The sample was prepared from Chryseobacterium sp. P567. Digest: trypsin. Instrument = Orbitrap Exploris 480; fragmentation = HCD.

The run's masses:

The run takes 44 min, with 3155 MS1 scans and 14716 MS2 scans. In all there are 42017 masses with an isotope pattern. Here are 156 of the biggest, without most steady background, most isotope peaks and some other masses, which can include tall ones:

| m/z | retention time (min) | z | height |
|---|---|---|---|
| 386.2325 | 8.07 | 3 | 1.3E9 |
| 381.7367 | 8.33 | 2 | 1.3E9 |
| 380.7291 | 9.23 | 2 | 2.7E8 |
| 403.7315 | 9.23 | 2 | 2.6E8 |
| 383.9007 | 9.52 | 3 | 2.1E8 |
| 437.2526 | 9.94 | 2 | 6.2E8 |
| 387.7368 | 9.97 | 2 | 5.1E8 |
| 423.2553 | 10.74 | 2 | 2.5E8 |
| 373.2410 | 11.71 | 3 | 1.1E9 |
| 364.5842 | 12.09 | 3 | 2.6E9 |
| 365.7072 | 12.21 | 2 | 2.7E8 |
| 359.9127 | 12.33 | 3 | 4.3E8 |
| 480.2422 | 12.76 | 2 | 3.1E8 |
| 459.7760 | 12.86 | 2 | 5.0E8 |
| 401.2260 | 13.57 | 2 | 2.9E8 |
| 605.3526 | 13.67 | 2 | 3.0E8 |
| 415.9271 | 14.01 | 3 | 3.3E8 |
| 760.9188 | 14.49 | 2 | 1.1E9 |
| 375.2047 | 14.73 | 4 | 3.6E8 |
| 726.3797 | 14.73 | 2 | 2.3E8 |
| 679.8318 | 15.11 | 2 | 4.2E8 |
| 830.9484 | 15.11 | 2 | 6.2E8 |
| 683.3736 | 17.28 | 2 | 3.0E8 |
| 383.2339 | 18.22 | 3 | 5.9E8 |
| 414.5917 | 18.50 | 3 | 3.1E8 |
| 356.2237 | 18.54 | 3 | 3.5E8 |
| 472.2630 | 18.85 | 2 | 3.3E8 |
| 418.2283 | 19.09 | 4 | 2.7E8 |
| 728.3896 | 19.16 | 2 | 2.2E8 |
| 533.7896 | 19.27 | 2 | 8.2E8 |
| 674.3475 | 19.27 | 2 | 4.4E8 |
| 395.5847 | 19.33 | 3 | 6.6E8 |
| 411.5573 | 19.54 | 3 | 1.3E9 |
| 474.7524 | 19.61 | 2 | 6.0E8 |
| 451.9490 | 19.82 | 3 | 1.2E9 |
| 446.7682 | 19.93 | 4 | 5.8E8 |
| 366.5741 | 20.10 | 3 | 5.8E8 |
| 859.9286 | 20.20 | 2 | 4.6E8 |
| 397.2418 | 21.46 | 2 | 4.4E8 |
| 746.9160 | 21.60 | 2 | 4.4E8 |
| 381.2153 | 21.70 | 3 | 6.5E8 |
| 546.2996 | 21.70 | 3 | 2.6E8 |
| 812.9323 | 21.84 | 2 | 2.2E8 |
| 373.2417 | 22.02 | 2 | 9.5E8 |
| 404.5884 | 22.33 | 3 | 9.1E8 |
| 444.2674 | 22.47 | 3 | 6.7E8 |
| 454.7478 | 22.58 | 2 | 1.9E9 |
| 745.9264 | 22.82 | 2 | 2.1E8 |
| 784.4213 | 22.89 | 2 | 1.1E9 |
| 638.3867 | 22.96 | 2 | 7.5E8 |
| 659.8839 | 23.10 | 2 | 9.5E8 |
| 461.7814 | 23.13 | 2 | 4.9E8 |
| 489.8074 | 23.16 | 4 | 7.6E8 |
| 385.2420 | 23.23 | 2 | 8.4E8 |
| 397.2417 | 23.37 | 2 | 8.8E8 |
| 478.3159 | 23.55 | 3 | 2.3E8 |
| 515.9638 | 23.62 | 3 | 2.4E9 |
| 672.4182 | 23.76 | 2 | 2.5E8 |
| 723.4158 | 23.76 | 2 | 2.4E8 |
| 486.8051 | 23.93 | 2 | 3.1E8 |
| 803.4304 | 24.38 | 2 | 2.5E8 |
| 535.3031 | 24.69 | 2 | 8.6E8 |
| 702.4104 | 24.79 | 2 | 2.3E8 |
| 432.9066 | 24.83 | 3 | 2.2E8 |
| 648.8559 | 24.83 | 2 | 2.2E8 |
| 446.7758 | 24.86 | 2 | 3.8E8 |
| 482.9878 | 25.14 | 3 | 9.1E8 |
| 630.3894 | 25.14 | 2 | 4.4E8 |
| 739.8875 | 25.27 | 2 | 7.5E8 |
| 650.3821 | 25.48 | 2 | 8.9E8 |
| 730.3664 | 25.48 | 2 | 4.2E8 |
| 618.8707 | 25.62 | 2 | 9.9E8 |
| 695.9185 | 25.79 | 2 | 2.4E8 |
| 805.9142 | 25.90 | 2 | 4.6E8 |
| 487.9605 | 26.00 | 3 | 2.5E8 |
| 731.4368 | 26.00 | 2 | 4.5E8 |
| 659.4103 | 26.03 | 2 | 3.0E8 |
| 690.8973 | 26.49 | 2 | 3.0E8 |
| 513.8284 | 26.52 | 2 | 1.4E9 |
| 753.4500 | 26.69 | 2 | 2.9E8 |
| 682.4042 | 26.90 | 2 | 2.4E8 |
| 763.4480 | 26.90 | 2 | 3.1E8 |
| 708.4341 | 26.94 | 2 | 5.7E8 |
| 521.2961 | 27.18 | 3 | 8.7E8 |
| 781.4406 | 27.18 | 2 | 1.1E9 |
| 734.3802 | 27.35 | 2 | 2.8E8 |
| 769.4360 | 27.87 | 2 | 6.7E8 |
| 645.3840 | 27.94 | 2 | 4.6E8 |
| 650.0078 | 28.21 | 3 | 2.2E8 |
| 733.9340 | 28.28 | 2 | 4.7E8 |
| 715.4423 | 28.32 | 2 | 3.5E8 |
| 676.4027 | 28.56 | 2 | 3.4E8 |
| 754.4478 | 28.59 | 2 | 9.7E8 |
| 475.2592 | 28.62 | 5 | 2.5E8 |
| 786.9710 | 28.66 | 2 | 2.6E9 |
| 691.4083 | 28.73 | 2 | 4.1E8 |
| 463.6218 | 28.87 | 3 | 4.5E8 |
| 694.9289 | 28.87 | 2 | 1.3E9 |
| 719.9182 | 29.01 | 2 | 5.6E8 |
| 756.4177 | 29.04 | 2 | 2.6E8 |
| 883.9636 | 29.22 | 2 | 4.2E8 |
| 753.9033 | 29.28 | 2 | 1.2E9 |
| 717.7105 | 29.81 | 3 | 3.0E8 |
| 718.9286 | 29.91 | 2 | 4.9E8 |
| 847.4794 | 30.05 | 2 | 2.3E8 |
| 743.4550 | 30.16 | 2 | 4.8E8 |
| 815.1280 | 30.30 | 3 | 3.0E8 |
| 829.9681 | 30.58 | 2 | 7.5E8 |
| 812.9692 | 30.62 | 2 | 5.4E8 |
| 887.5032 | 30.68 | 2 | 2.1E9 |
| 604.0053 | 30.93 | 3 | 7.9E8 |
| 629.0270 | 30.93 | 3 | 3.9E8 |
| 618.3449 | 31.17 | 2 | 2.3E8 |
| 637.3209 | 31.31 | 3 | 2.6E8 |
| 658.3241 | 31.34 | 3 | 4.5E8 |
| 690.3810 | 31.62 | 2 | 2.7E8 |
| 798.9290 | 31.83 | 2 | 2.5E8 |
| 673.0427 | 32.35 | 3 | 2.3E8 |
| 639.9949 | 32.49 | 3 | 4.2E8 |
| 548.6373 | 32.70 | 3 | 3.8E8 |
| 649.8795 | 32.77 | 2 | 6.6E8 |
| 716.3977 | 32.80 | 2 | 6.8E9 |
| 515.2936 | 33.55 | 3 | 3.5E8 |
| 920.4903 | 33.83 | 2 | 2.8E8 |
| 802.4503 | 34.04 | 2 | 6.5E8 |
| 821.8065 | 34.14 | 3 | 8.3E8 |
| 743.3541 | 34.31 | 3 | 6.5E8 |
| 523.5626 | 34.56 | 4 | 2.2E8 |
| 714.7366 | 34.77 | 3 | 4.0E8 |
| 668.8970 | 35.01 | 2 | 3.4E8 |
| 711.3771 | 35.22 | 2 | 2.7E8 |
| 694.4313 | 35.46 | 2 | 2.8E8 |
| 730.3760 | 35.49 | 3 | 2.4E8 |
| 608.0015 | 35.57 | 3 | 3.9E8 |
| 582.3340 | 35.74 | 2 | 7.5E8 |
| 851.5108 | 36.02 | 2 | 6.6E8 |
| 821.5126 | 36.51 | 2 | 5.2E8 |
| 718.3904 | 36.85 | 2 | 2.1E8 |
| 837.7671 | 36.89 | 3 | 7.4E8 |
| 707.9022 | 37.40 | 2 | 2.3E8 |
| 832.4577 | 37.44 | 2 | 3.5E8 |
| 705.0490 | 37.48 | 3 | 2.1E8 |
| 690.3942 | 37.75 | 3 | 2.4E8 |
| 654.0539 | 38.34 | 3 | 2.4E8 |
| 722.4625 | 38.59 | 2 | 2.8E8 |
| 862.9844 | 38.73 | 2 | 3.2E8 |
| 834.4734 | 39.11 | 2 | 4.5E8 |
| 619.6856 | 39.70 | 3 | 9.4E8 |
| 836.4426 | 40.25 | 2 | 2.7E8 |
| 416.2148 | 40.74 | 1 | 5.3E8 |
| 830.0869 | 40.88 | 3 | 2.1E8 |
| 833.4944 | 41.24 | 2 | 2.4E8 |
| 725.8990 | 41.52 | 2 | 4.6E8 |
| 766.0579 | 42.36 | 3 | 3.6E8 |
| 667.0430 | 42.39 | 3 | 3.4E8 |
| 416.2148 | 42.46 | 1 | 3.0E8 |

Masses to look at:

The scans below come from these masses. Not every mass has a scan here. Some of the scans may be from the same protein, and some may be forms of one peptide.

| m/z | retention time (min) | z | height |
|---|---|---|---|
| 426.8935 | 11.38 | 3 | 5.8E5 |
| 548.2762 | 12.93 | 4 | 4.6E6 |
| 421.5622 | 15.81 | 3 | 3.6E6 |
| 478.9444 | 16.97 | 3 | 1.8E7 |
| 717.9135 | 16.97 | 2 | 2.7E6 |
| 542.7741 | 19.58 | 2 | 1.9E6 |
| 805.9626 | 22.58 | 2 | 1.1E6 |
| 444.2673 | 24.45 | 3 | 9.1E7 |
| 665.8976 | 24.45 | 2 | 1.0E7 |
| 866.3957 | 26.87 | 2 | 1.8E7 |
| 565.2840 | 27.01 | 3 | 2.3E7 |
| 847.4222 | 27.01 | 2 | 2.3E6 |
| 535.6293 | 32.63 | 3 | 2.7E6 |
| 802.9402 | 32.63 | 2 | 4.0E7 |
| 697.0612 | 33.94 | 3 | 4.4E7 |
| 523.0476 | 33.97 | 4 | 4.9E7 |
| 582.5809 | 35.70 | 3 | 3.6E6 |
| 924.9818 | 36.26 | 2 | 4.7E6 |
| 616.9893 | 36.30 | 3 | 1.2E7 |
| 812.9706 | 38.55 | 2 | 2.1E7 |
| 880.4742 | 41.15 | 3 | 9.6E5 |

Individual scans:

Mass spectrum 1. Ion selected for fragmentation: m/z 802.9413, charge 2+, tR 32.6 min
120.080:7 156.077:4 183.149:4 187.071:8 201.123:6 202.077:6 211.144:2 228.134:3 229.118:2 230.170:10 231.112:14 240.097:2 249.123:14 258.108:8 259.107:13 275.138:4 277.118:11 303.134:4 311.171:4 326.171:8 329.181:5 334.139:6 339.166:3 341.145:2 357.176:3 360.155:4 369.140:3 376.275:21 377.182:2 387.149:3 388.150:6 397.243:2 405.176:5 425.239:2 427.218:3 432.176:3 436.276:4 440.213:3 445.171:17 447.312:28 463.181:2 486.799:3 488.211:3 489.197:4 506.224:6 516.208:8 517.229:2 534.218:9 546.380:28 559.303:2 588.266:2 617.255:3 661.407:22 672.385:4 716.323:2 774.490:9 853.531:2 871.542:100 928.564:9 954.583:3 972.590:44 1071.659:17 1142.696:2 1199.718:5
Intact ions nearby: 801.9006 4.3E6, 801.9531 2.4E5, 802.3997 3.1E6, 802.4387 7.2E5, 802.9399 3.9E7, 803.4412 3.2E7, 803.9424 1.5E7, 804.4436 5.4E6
Peak labels:
| m/z | ion |
|---|---|
| 376.275 | y(1)+ |
| 447.312 | y(2)+ |
| 546.380 | y(3)+ |
| 661.407 | y(4)+ |
| 774.490 | y(5)+ |
| 871.542 | y(6)+ |
| 436.276 | y(6)++ |
| 972.590 | y(7)+ |
| 486.799 | y(7)++ |
| 1071.659 | y(8)+ |
| 1142.696 | y(9)+ |
| 1199.718 | y(10)+ |
| 277.118 | b(2)+ |
| 463.181 | b(4)+ |
| 534.218 | b(5)+ |
| 853.531 | y(6)-H2O+ |
| 954.583 | y(7)-H2O+ |
| 259.107 | b(2)-H2O+ |
| 388.150 | b(3)-H2O+ |
| 445.171 | b(4)-H2O+ |
| 516.208 | b(5)-H2O+ |
| 716.323 | b(7)-H2O+ |
| 249.123 | a(2)+ |
| 506.224 | a(5)+ |
| 183.149 | internal-PL-CO |
| 187.071 | internal-EG |
| 201.123 | internal-VT |
| 211.144 | internal-PL |
| 228.134 | internal-GAV |
| 229.118 | internal-LD |
| 240.097 | internal-EGA-H2O |
| 258.108 | internal-EGA |
| 326.171 | internal-PLD |
| 329.181 | internal-GAVT |
| 334.139 | internal-FEG |
| 357.176 | internal-EGAV |
| 405.176 | internal-FEGA |
| 425.239 | internal-PLDV |
| 427.218 | internal-TPLD |
| 120.080 | imm. F |
| 230.170 | tag ion |
Top candidate: EFEGAVTPLDVAK[+229.1629] - 99%

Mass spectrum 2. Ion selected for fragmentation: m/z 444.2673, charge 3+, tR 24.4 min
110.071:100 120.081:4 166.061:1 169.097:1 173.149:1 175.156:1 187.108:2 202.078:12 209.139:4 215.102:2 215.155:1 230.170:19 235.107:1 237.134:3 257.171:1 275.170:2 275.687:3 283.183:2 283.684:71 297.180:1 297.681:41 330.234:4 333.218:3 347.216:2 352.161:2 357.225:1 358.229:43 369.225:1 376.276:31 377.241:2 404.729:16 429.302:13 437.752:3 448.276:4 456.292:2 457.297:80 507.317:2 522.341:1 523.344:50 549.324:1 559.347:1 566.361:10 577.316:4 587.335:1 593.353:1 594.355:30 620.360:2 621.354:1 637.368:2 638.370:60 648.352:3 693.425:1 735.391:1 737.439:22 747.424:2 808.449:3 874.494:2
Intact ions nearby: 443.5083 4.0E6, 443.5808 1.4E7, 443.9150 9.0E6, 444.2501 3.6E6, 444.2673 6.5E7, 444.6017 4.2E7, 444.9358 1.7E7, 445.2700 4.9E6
Peak labels:
| m/z | ion |
|---|---|
| 376.276 | y(1)+ |
| 523.344 | y(2)+ |
| 638.370 | y(3)+ |
| 737.439 | y(4)+ |
| 369.225 | y(4)++ |
| 874.494 | y(5)+ |
| 437.752 | y(5)++ |
| 358.229 | b(1)+ |
| 457.297 | b(2)+ |
| 594.355 | b(3)+ |
| 297.681 | b(3)++ |
| 693.425 | b(4)+ |
| 347.216 | b(4)++ |
| 808.449 | b(5)+ |
| 404.729 | b(5)++ |
| 620.360 | y(3)-H2O+ |
| 330.234 | a(1)+ |
| 429.302 | a(2)+ |
| 566.361 | a(3)+ |
| 187.108 | internal-VD-CO |
| 209.139 | internal-VH-CO |
| 215.102 | internal-VD |
| 237.134 | internal-VH |
| 352.161 | internal-HVD |
| 110.071 | imm. H |
| 120.081 | imm. F |
| 230.170 | tag ion |
Top candidate: [+229.1629]-QVHVDFK[+229.1629] - 99%

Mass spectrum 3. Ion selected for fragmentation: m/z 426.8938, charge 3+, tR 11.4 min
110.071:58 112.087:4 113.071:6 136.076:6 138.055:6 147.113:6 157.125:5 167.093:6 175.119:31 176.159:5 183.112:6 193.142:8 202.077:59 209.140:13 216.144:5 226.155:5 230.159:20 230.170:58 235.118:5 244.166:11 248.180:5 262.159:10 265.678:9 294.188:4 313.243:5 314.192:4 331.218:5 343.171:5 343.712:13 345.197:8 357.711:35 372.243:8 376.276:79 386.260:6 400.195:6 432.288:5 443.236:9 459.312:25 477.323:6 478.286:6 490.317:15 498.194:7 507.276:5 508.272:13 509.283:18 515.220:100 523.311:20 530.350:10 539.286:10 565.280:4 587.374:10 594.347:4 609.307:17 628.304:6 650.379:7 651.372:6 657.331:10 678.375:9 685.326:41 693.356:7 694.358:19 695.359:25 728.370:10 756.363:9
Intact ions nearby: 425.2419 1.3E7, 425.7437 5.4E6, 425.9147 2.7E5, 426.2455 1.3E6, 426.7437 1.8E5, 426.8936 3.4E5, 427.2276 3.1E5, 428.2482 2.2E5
Peak labels:
| m/z | ion |
|---|---|
| 376.276 | y(1)+ |
| 523.311 | y(2)+ |
| 262.159 | y(2)++ |
| 594.347 | y(3)+ |
| 651.372 | y(4)+ |
| 343.171 | b(3)+ |
| 400.195 | b(4)+ |
| 515.220 | b(5)+ |
| 628.304 | b(6)+ |
| 685.326 | b(7)+ |
| 756.363 | b(8)+ |
| 459.312 | y(2)-CH4SO+ |
| 230.159 | y(2)-CH4SO++ |
| 530.350 | y(3)-CH4SO+ |
| 587.374 | y(4)-CH4SO+ |
| 498.194 | b(5)-NH3+ |
| 657.331 | a(7)+ |
| 728.370 | a(8)+ |
| 112.087 | imm. R-NH3 |
| 230.170 | tag ion |
Top candidate: RGEGDLGAM[+15.9949]K[+229.1629] - 99%

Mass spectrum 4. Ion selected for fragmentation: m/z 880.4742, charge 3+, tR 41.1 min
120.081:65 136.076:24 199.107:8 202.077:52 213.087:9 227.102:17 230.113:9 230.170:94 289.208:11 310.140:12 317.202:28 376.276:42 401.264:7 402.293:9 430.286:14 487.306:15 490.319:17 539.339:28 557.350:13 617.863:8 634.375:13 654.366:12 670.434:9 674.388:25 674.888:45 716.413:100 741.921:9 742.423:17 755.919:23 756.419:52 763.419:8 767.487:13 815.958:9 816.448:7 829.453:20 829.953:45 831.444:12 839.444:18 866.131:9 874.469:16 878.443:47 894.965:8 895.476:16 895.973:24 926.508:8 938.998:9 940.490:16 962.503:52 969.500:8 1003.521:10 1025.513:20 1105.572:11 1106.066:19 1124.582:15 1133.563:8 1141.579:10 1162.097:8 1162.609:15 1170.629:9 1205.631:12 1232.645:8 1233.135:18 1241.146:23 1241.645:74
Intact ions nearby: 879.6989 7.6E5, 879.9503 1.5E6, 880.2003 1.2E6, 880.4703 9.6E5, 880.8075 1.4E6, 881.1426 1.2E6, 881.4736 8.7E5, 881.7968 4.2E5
Peak labels:
| m/z | ion |
|---|---|
| 376.276 | y(1)+ |
| 490.319 | y(2)+ |
| 716.413 | y(4)+ |
| 831.444 | y(5)+ |
| 938.998 | y(14)++ |
| 1003.521 | y(15)++ |
| 1105.572 | y(17)++ |
| 317.202 | b(1)+ |
| 430.286 | b(2)+ |
| 487.306 | b(3)+ |
| 634.375 | b(4)+ |
| 763.419 | b(5)+ |
| 878.443 | b(6)+ |
| 1025.513 | b(7)+ |
| 1124.582 | b(8)+ |
| 962.503 | b(15)++ |
| 1170.629 | y(8)-NH3+ |
| 289.208 | a(1)+ |
| 402.293 | a(2)+ |
| 874.469 | prec-H2O+++ |
| 120.081 | imm. F |
| 230.170 | tag ion |
| 1106.066 | y(17)++ isotope |
Top candidate: [+229.1629]-SLGFEDFVTQVSLRDPENK[+229.1629] - 99%

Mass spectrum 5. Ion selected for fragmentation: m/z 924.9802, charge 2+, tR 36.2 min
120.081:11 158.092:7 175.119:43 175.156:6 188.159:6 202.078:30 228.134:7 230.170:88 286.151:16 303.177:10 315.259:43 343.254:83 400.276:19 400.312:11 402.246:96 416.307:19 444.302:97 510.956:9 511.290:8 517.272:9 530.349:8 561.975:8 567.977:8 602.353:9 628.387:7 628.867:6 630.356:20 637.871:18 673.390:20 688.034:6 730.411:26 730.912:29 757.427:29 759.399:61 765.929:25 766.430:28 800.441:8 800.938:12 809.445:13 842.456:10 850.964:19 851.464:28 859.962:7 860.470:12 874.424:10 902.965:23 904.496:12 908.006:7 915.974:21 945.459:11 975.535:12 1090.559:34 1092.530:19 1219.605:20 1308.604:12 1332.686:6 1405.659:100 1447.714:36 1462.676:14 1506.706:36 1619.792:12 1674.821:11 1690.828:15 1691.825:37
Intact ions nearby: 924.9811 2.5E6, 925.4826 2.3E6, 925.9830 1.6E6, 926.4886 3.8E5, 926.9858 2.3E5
Peak labels:
| m/z | ion |
|---|---|
| 175.119 | y(1)+ |
| 303.177 | y(2)+ |
| 402.246 | y(3)+ |
| 517.272 | y(4)+ |
| 630.356 | y(5)+ |
| 759.399 | y(6)+ |
| 874.424 | y(7)+ |
| 945.459 | y(8)+ |
| 1092.530 | y(9)+ |
| 1308.604 | y(11)+ |
| 1405.659 | y(12)+ |
| 1506.706 | y(13)+ |
| 343.254 | b(1)+ |
| 444.302 | b(2)+ |
| 628.387 | b(4)+ |
| 757.427 | b(5)+ |
| 904.496 | b(6)+ |
| 975.535 | b(7)+ |
| 1090.559 | b(8)+ |
| 1219.605 | b(9)+ |
| 1332.686 | b(10)+ |
| 1447.714 | b(11)+ |
| 158.092 | y(1)-NH3+ |
| 286.151 | y(2)-NH3+ |
| 315.259 | a(1)+ |
| 416.307 | a(2)+ |
| 915.974 | prec-H2O++ |
| 228.134 | internal-VQ |
| 120.081 | imm. F |
| 230.170 | tag ion |
Top candidate: [+229.1629]-LTPSEFADEIDVQR - 99%

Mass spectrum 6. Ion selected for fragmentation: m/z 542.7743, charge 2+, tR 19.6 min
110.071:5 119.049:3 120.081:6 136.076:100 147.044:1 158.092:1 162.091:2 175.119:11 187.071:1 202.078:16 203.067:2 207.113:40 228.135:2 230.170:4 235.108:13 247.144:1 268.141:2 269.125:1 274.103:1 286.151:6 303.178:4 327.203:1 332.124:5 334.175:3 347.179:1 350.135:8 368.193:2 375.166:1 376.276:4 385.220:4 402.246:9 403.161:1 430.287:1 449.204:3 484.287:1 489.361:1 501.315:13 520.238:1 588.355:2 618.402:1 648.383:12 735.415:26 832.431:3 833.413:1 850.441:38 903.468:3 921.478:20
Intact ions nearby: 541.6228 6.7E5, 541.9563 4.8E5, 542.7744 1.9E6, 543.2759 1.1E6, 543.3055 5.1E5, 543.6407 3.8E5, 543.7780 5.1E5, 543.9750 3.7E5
Peak labels:
| m/z | ion |
|---|---|
| 175.119 | y(1)+ |
| 303.178 | y(2)+ |
| 402.246 | y(3)+ |
| 501.315 | y(4)+ |
| 648.383 | y(5)+ |
| 735.415 | y(6)+ |
| 850.441 | y(7)+ |
| 921.478 | y(8)+ |
| 235.108 | b(2)+ |
| 350.135 | b(3)+ |
| 158.092 | y(1)-NH3+ |
| 286.151 | y(2)-NH3+ |
| 385.220 | y(3)-NH3+ |
| 484.287 | y(4)-NH3+ |
| 832.431 | y(7)-H2O+ |
| 833.413 | y(7)-NH3+ |
| 903.468 | y(8)-H2O+ |
| 332.124 | b(3)-H2O+ |
| 207.113 | a(2)+ |
| 187.071 | internal-AD |
| 203.067 | internal-DS |
| 228.135 | internal-VQ |
| 247.144 | internal-FV |
| 274.103 | internal-ADS |
| 327.203 | internal-VVQ |
| 334.175 | internal-SFV |
| 449.204 | internal-DSFV |
| 120.081 | imm. F |
| 136.076 | imm. Y |
Top candidate: YADSFVVQR - 99%

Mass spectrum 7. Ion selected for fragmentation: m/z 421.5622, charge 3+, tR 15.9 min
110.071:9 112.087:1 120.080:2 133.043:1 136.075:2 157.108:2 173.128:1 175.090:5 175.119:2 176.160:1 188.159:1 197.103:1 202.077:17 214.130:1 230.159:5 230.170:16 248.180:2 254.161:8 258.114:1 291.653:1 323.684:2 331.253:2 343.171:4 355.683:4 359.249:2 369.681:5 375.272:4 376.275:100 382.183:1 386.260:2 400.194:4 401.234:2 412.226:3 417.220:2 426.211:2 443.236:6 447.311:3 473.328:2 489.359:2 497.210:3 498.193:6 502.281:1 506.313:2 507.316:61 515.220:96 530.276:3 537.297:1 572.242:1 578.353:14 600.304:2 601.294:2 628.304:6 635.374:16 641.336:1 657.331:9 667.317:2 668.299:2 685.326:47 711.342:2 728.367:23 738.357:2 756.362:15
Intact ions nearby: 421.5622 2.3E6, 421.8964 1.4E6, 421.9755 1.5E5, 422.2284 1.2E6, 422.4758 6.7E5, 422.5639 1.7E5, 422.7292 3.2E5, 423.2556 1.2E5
Relative to scan 3, this peptide measures about 15.99 Da lighter. Recurring here: scan 3's b(3)+, b(4)+, b(5)+, b(6)+, b(7)+, b(8)+ and y(1)+. Shifted by that mass, divided by the ion's charge: that scan's y(2)+ to 507.316, y(2)++ to 254.161, y(3)+ to 578.353, y(4)+ to 635.374.
Peak labels:
| m/z | ion |
|---|---|
| 376.275 | y(1)+ |
| 507.316 | y(2)+ |
| 254.161 | y(2)++ |
| 578.353 | y(3)+ |
| 635.374 | y(4)+ |
| 214.130 | b(2)+ |
| 343.171 | b(3)+ |
| 400.194 | b(4)+ |
| 515.220 | b(5)+ |
| 258.114 | b(5)++ |
| 628.304 | b(6)+ |
| 685.326 | b(7)+ |
| 756.362 | b(8)+ |
| 359.249 | y(1)-NH3+ |
| 197.103 | b(2)-NH3+ |
| 382.183 | b(4)-H2O+ |
| 497.210 | b(5)-H2O+ |
| 498.193 | b(5)-NH3+ |
| 667.317 | b(7)-H2O+ |
| 668.299 | b(7)-NH3+ |
| 738.357 | b(8)-H2O+ |
| 369.681 | b(8)-H2O++ |
| 657.331 | a(7)+ |
| 728.367 | a(8)+ |
| 112.087 | imm. R-NH3 |
| 230.170 | tag ion |
Top candidate: RGEGDLGAMK[+229.1629] - 99%

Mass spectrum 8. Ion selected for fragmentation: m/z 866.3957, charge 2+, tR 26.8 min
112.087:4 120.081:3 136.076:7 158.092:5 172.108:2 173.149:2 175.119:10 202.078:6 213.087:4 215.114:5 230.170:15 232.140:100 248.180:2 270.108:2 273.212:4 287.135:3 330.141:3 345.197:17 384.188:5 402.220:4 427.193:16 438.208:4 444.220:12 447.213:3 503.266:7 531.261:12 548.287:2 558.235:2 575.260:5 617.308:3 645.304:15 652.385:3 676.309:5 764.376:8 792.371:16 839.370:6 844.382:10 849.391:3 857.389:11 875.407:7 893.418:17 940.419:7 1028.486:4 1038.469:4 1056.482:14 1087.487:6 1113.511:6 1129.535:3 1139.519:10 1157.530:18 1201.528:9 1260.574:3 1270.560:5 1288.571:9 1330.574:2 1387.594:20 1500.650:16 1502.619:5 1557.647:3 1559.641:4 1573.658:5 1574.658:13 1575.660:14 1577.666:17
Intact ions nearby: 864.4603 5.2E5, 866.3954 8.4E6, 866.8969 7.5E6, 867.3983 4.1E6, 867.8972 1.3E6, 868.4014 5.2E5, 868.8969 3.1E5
Peak labels:
| m/z | ion |
|---|---|
| 175.119 | y(1)+ |
| 232.140 | y(2)+ |
| 444.220 | y(4)+ |
| 575.260 | y(5)+ |
| 676.309 | y(6)+ |
| 839.370 | y(7)+ |
| 940.419 | y(8)+ |
| 1087.487 | y(9)+ |
| 1201.528 | y(10)+ |
| 1330.574 | y(11)+ |
| 1387.594 | y(12)+ |
| 345.197 | b(1)+ |
| 402.220 | b(2)+ |
| 531.261 | b(3)+ |
| 645.304 | b(4)+ |
| 792.371 | b(5)+ |
| 893.418 | b(6)+ |
| 1056.482 | b(7)+ |
| 1157.530 | b(8)+ |
| 1288.571 | b(9)+ |
| 1500.650 | b(11)+ |
| 158.092 | y(1)-NH3+ |
| 215.114 | y(2)-NH3+ |
| 330.141 | y(3)-NH3+ |
| 427.193 | y(4)-NH3+ |
| 558.235 | y(5)-NH3+ |
| 875.407 | b(6)-H2O+ |
| 1038.469 | b(7)-H2O+ |
| 1139.519 | b(8)-H2O+ |
| 1270.560 | b(9)-H2O+ |
| 503.266 | a(3)+ |
| 617.308 | a(4)+ |
| 764.376 | a(5)+ |
| 1028.486 | a(7)+ |
| 1129.535 | a(8)+ |
| 1260.574 | a(9)+ |
| 857.389 | prec-H2O++ |
| 213.087 | internal-PD |
| 270.108 | internal-PDG |
| 112.087 | imm. R-NH3 |
| 120.081 | imm. F |
| 136.076 | imm. Y |
| 230.170 | tag ion |
Top candidate: [+229.1629]-DGENFTYTMPDGR - 99%

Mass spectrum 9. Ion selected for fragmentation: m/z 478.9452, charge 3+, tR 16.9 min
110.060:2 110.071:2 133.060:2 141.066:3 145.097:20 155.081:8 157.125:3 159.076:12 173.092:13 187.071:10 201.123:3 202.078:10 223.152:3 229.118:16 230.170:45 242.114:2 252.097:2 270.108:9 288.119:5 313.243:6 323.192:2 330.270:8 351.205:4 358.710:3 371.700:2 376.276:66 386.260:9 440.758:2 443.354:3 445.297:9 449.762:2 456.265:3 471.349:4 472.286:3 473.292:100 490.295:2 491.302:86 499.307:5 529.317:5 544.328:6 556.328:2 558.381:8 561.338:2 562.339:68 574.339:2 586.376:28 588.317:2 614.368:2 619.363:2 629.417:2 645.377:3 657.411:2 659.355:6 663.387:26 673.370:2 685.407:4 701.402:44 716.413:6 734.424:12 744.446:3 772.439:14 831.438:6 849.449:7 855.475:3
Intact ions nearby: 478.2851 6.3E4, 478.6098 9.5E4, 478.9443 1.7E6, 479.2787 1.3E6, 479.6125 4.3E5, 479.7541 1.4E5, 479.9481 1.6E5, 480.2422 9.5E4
Peak labels:
| m/z | ion |
|---|---|
| 376.276 | y(1)+ |
| 491.302 | y(2)+ |
| 562.339 | y(3)+ |
| 663.387 | y(4)+ |
| 734.424 | y(5)+ |
| 849.449 | y(6)+ |
| 473.292 | b(2)+ |
| 586.376 | b(3)+ |
| 701.402 | b(4)+ |
| 351.205 | b(4)++ |
| 772.439 | b(5)+ |
| 544.328 | y(3)-H2O+ |
| 645.377 | y(4)-H2O+ |
| 323.192 | y(4)-H2O++ |
| 716.413 | y(5)-H2O+ |
| 358.710 | y(5)-H2O++ |
| 831.438 | y(6)-H2O+ |
| 456.265 | b(2)-NH3+ |
| 855.475 | b(6)-H2O+ |
| 445.297 | a(2)+ |
| 558.381 | a(3)+ |
| 744.446 | a(5)+ |
| 145.097 | internal-AT-CO |
| 155.081 | internal-AT-H2O |
| 159.076 | internal-DA-CO |
| 173.092 | internal-AT |
| 187.071 | internal-DA |
| 201.123 | internal-ID-CO |
| 229.118 | internal-ID |
| 270.108 | internal-DAT-H2O |
| 288.119 | internal-DAT |
| 443.354 | internal-K[+229.1629]I-CO |
| 471.349 | internal-K[+229.1629]I |
| 657.411 | internal-K[+229.1629]IDA |
| 230.170 | tag ion |
Top candidate: DK[+229.1629]IDATADK[+229.1629] - 99%

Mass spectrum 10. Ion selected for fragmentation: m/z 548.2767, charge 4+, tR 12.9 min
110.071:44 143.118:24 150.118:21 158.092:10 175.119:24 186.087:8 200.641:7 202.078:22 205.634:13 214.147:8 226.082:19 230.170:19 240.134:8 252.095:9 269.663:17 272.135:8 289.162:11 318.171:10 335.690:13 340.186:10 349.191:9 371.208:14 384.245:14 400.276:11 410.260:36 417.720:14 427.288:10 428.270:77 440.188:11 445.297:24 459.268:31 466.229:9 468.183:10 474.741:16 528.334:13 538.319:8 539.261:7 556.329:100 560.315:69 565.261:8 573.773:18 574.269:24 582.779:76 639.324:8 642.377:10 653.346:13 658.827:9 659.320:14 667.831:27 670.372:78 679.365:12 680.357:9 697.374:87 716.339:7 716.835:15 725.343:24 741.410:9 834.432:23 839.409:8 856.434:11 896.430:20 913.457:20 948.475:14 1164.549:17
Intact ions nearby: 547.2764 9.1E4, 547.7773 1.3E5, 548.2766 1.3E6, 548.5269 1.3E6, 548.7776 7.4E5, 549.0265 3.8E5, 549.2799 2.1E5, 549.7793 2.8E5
Peak labels: none made
Top candidate: none found

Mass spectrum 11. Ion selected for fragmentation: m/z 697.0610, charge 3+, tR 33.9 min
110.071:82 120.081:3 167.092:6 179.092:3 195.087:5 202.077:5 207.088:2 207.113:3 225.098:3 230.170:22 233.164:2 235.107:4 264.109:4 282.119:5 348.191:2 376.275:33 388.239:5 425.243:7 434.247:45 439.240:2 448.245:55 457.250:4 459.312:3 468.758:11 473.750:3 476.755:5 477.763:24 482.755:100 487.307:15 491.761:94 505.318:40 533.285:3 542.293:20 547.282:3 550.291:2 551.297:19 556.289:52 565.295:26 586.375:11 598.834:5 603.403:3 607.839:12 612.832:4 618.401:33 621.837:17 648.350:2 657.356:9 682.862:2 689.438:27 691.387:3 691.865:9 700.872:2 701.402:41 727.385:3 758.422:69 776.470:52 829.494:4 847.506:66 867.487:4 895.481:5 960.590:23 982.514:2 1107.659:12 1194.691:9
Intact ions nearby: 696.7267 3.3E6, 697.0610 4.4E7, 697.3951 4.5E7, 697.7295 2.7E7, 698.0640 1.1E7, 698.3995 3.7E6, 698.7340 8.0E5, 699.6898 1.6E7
Peak labels:
| m/z | ion |
|---|---|
| 376.275 | y(1)+ |
| 505.318 | y(2)+ |
| 618.401 | y(3)+ |
| 689.438 | y(4)+ |
| 776.470 | y(5)+ |
| 847.506 | y(6)+ |
| 960.590 | y(7)+ |
| 1107.659 | y(8)+ |
| 1194.691 | y(9)+ |
| 388.239 | b(2)+ |
| 487.307 | b(3)+ |
| 586.375 | b(4)+ |
| 701.402 | b(5)+ |
| 758.422 | b(6)+ |
| 895.481 | b(7)+ |
| 448.245 | b(7)++ |
| 982.514 | b(8)+ |
| 491.761 | b(8)++ |
| 565.295 | b(9)++ |
| 621.837 | b(10)++ |
| 657.356 | b(11)++ |
| 700.872 | b(12)++ |
| 829.494 | y(6)-H2O+ |
| 439.240 | b(7)-H2O++ |
| 482.755 | b(8)-H2O++ |
| 556.289 | b(9)-H2O++ |
| 612.832 | b(10)-H2O++ |
| 648.350 | b(11)-H2O++ |
| 691.865 | b(12)-H2O++ |
| 727.385 | b(13)-H2O++ |
| 459.312 | a(3)+ |
| 867.487 | a(7)+ |
| 691.387 | prec-NH3+++ |
| 167.092 | internal-GH-CO |
| 195.087 | internal-GH |
| 207.088 | internal-HS-H2O |
| 207.113 | internal-SF-CO |
| 225.098 | internal-HS |
| 235.107 | internal-SF |
| 264.109 | internal-GHS-H2O |
| 282.119 | internal-GHS |
| 348.191 | internal-SFI |
| 110.071 | imm. H |
| 120.081 | imm. F |
| 230.170 | tag ion |
Top candidate: [+229.1629]-GTVVDGHSFIASAIEK[+229.1629] - 99%

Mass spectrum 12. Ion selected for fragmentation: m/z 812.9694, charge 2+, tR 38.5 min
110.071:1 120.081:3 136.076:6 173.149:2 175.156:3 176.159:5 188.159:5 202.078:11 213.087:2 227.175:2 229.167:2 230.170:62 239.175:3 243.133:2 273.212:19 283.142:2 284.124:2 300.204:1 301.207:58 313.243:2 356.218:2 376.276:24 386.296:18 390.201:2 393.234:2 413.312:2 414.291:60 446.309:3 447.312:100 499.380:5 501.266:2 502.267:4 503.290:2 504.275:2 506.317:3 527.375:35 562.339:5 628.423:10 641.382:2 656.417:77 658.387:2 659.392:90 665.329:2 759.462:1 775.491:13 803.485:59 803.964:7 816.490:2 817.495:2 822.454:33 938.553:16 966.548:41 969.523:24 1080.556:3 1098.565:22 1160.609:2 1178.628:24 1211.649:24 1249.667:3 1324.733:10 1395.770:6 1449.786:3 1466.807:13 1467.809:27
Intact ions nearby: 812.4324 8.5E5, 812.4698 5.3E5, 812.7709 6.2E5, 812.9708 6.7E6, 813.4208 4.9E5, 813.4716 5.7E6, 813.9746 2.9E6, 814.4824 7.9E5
Peak labels:
| m/z | ion |
|---|---|
| 376.276 | y(1)+ |
| 447.312 | y(2)+ |
| 562.339 | y(3)+ |
| 659.392 | y(4)+ |
| 822.454 | y(5)+ |
| 969.523 | y(6)+ |
| 1098.565 | y(7)+ |
| 1211.649 | y(8)+ |
| 1324.733 | y(9)+ |
| 301.207 | b(1)+ |
| 414.291 | b(2)+ |
| 527.375 | b(3)+ |
| 656.417 | b(4)+ |
| 803.485 | b(5)+ |
| 966.548 | b(6)+ |
| 1178.628 | b(8)+ |
| 1249.667 | b(9)+ |
| 641.382 | y(4)-H2O+ |
| 1080.556 | y(7)-H2O+ |
| 1160.609 | b(8)-H2O+ |
| 273.212 | a(1)+ |
| 386.296 | a(2)+ |
| 499.380 | a(3)+ |
| 628.423 | a(4)+ |
| 775.491 | a(5)+ |
| 938.553 | a(6)+ |
| 803.964 | prec-H2O++ |
| 213.087 | internal-PD |
| 227.175 | internal-IL |
| 243.133 | internal-LE |
| 284.124 | internal-PDA |
| 356.218 | internal-ILE |
| 390.201 | internal-LEF |
| 503.290 | internal-ILEF |
| 120.081 | imm. F |
| 136.076 | imm. Y |
| 230.170 | tag ion |
Top candidate: [+229.1629]-AILEFYPDAK[+229.1629] - 99%

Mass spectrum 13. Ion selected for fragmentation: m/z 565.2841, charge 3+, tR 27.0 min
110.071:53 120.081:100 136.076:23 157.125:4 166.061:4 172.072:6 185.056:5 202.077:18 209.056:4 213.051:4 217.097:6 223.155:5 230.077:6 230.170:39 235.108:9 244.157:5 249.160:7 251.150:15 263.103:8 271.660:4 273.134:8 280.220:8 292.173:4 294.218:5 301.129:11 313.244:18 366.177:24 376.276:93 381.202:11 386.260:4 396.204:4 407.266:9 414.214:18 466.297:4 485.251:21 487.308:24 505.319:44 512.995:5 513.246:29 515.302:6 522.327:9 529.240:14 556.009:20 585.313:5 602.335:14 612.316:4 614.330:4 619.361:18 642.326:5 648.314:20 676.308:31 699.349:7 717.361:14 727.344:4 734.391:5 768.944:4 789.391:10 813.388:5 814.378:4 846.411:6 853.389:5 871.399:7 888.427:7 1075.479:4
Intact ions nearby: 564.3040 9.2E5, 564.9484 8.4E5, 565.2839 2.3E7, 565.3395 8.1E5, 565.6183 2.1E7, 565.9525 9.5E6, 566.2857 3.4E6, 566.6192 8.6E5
Peak labels:
| m/z | ion |
|---|---|
| 376.276 | y(1)+ |
| 505.319 | y(2)+ |
| 619.361 | y(3)+ |
| 734.391 | y(4)+ |
| 263.103 | b(2)+ |
| 513.246 | b(4)+ |
| 676.308 | b(5)+ |
| 789.391 | b(6)+ |
| 846.411 | b(7)+ |
| 1075.479 | b(9)+ |
| 487.308 | y(2)-H2O+ |
| 244.157 | y(2)-H2O++ |
| 602.335 | y(3)-NH3+ |
| 717.361 | y(4)-NH3+ |
| 888.427 | y(6)-NH3+ |
| 529.240 | b(9)-H2O++ |
| 235.108 | a(2)+ |
| 485.251 | a(4)+ |
| 648.314 | a(5)+ |
| 172.072 | internal-GN |
| 223.155 | internal-LH-CO |
| 230.077 | internal-ND |
| 251.150 | internal-LH |
| 273.134 | internal-HY-CO |
| 301.129 | internal-HY |
| 366.177 | internal-DLH |
| 414.214 | internal-LHY |
| 110.071 | imm. H |
| 120.081 | imm. F |
| 136.076 | imm. Y |
| 230.170 | tag ion |
Top candidate: FDLHYIGNDNEK[+229.1629] - 99%

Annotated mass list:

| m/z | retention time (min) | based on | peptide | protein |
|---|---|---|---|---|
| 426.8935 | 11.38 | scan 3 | RGEGDLGAM[+15.9949]K[+229.1629] | thrS |
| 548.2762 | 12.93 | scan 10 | unknown | - |
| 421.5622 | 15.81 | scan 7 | RGEGDLGAMK[+229.1629] | thrS |
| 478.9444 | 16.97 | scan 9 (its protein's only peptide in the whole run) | DK[+229.1629]IDATADK[+229.1629] | YtxH domain-containing protein (A0A411DSD3) (rests on one peptide) |
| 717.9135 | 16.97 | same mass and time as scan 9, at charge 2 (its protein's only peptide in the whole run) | DK[+229.1629]IDATADK[+229.1629] | YtxH domain-containing protein (A0A411DSD3) (rests on one peptide) |
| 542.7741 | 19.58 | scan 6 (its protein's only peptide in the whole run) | YADSFVVQR | MFS transporter (A0A411DIB8) (rests on one peptide) |
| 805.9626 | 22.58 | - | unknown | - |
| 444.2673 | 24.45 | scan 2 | [+229.1629]-QVHVDFK[+229.1629] | Activator of HSP90 ATPase (A0A411DJV3) |
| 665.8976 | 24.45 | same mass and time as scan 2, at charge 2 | [+229.1629]-QVHVDFK[+229.1629] | Activator of HSP90 ATPase (A0A411DJV3) |
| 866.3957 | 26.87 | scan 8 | [+229.1629]-DGENFTYTMPDGR | Activator of HSP90 ATPase (A0A411DJV3) |
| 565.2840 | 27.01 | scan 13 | FDLHYIGNDNEK[+229.1629] | thrS |
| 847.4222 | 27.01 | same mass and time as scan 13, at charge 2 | FDLHYIGNDNEK[+229.1629] | thrS |
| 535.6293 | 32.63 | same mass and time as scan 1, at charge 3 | EFEGAVTPLDVAK[+229.1629] | thrS |
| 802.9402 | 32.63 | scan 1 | EFEGAVTPLDVAK[+229.1629] | thrS |
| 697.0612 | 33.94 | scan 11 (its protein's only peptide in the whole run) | [+229.1629]-GTVVDGHSFIASAIEK[+229.1629] | murE (rests on one peptide) |
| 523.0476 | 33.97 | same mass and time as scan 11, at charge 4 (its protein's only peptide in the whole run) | [+229.1629]-GTVVDGHSFIASAIEK[+229.1629] | murE (rests on one peptide) |
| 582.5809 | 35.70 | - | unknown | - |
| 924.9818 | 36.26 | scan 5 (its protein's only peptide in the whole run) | [+229.1629]-LTPSEFADEIDVQR | XRE family transcriptional regulator (A0A411DIE1) (rests on one peptide) |
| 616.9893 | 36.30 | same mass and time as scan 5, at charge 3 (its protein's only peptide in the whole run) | [+229.1629]-LTPSEFADEIDVQR | XRE family transcriptional regulator (A0A411DIE1) (rests on one peptide) |
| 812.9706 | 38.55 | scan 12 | [+229.1629]-AILEFYPDAK[+229.1629] | thrS |
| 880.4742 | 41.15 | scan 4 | [+229.1629]-SLGFEDFVTQVSLRDPENK[+229.1629] | thrS |

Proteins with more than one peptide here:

- Scans 1, 3, 4, 7, 12 and 13: 5 peptides of Threonine--tRNA ligase (thrS, A0A411DN11, Chryseobacterium indologenes). These scans cover residues 13-25, 82-91, 411-429, 498-509 and 616-625 of its 639 residues.
- Scans 2 and 8: 2 peptides of Activator of HSP90 ATPase (EU348_05360, A0A411DJV3, Chryseobacterium indologenes). These scans cover residues 77-96 of its 137 residues.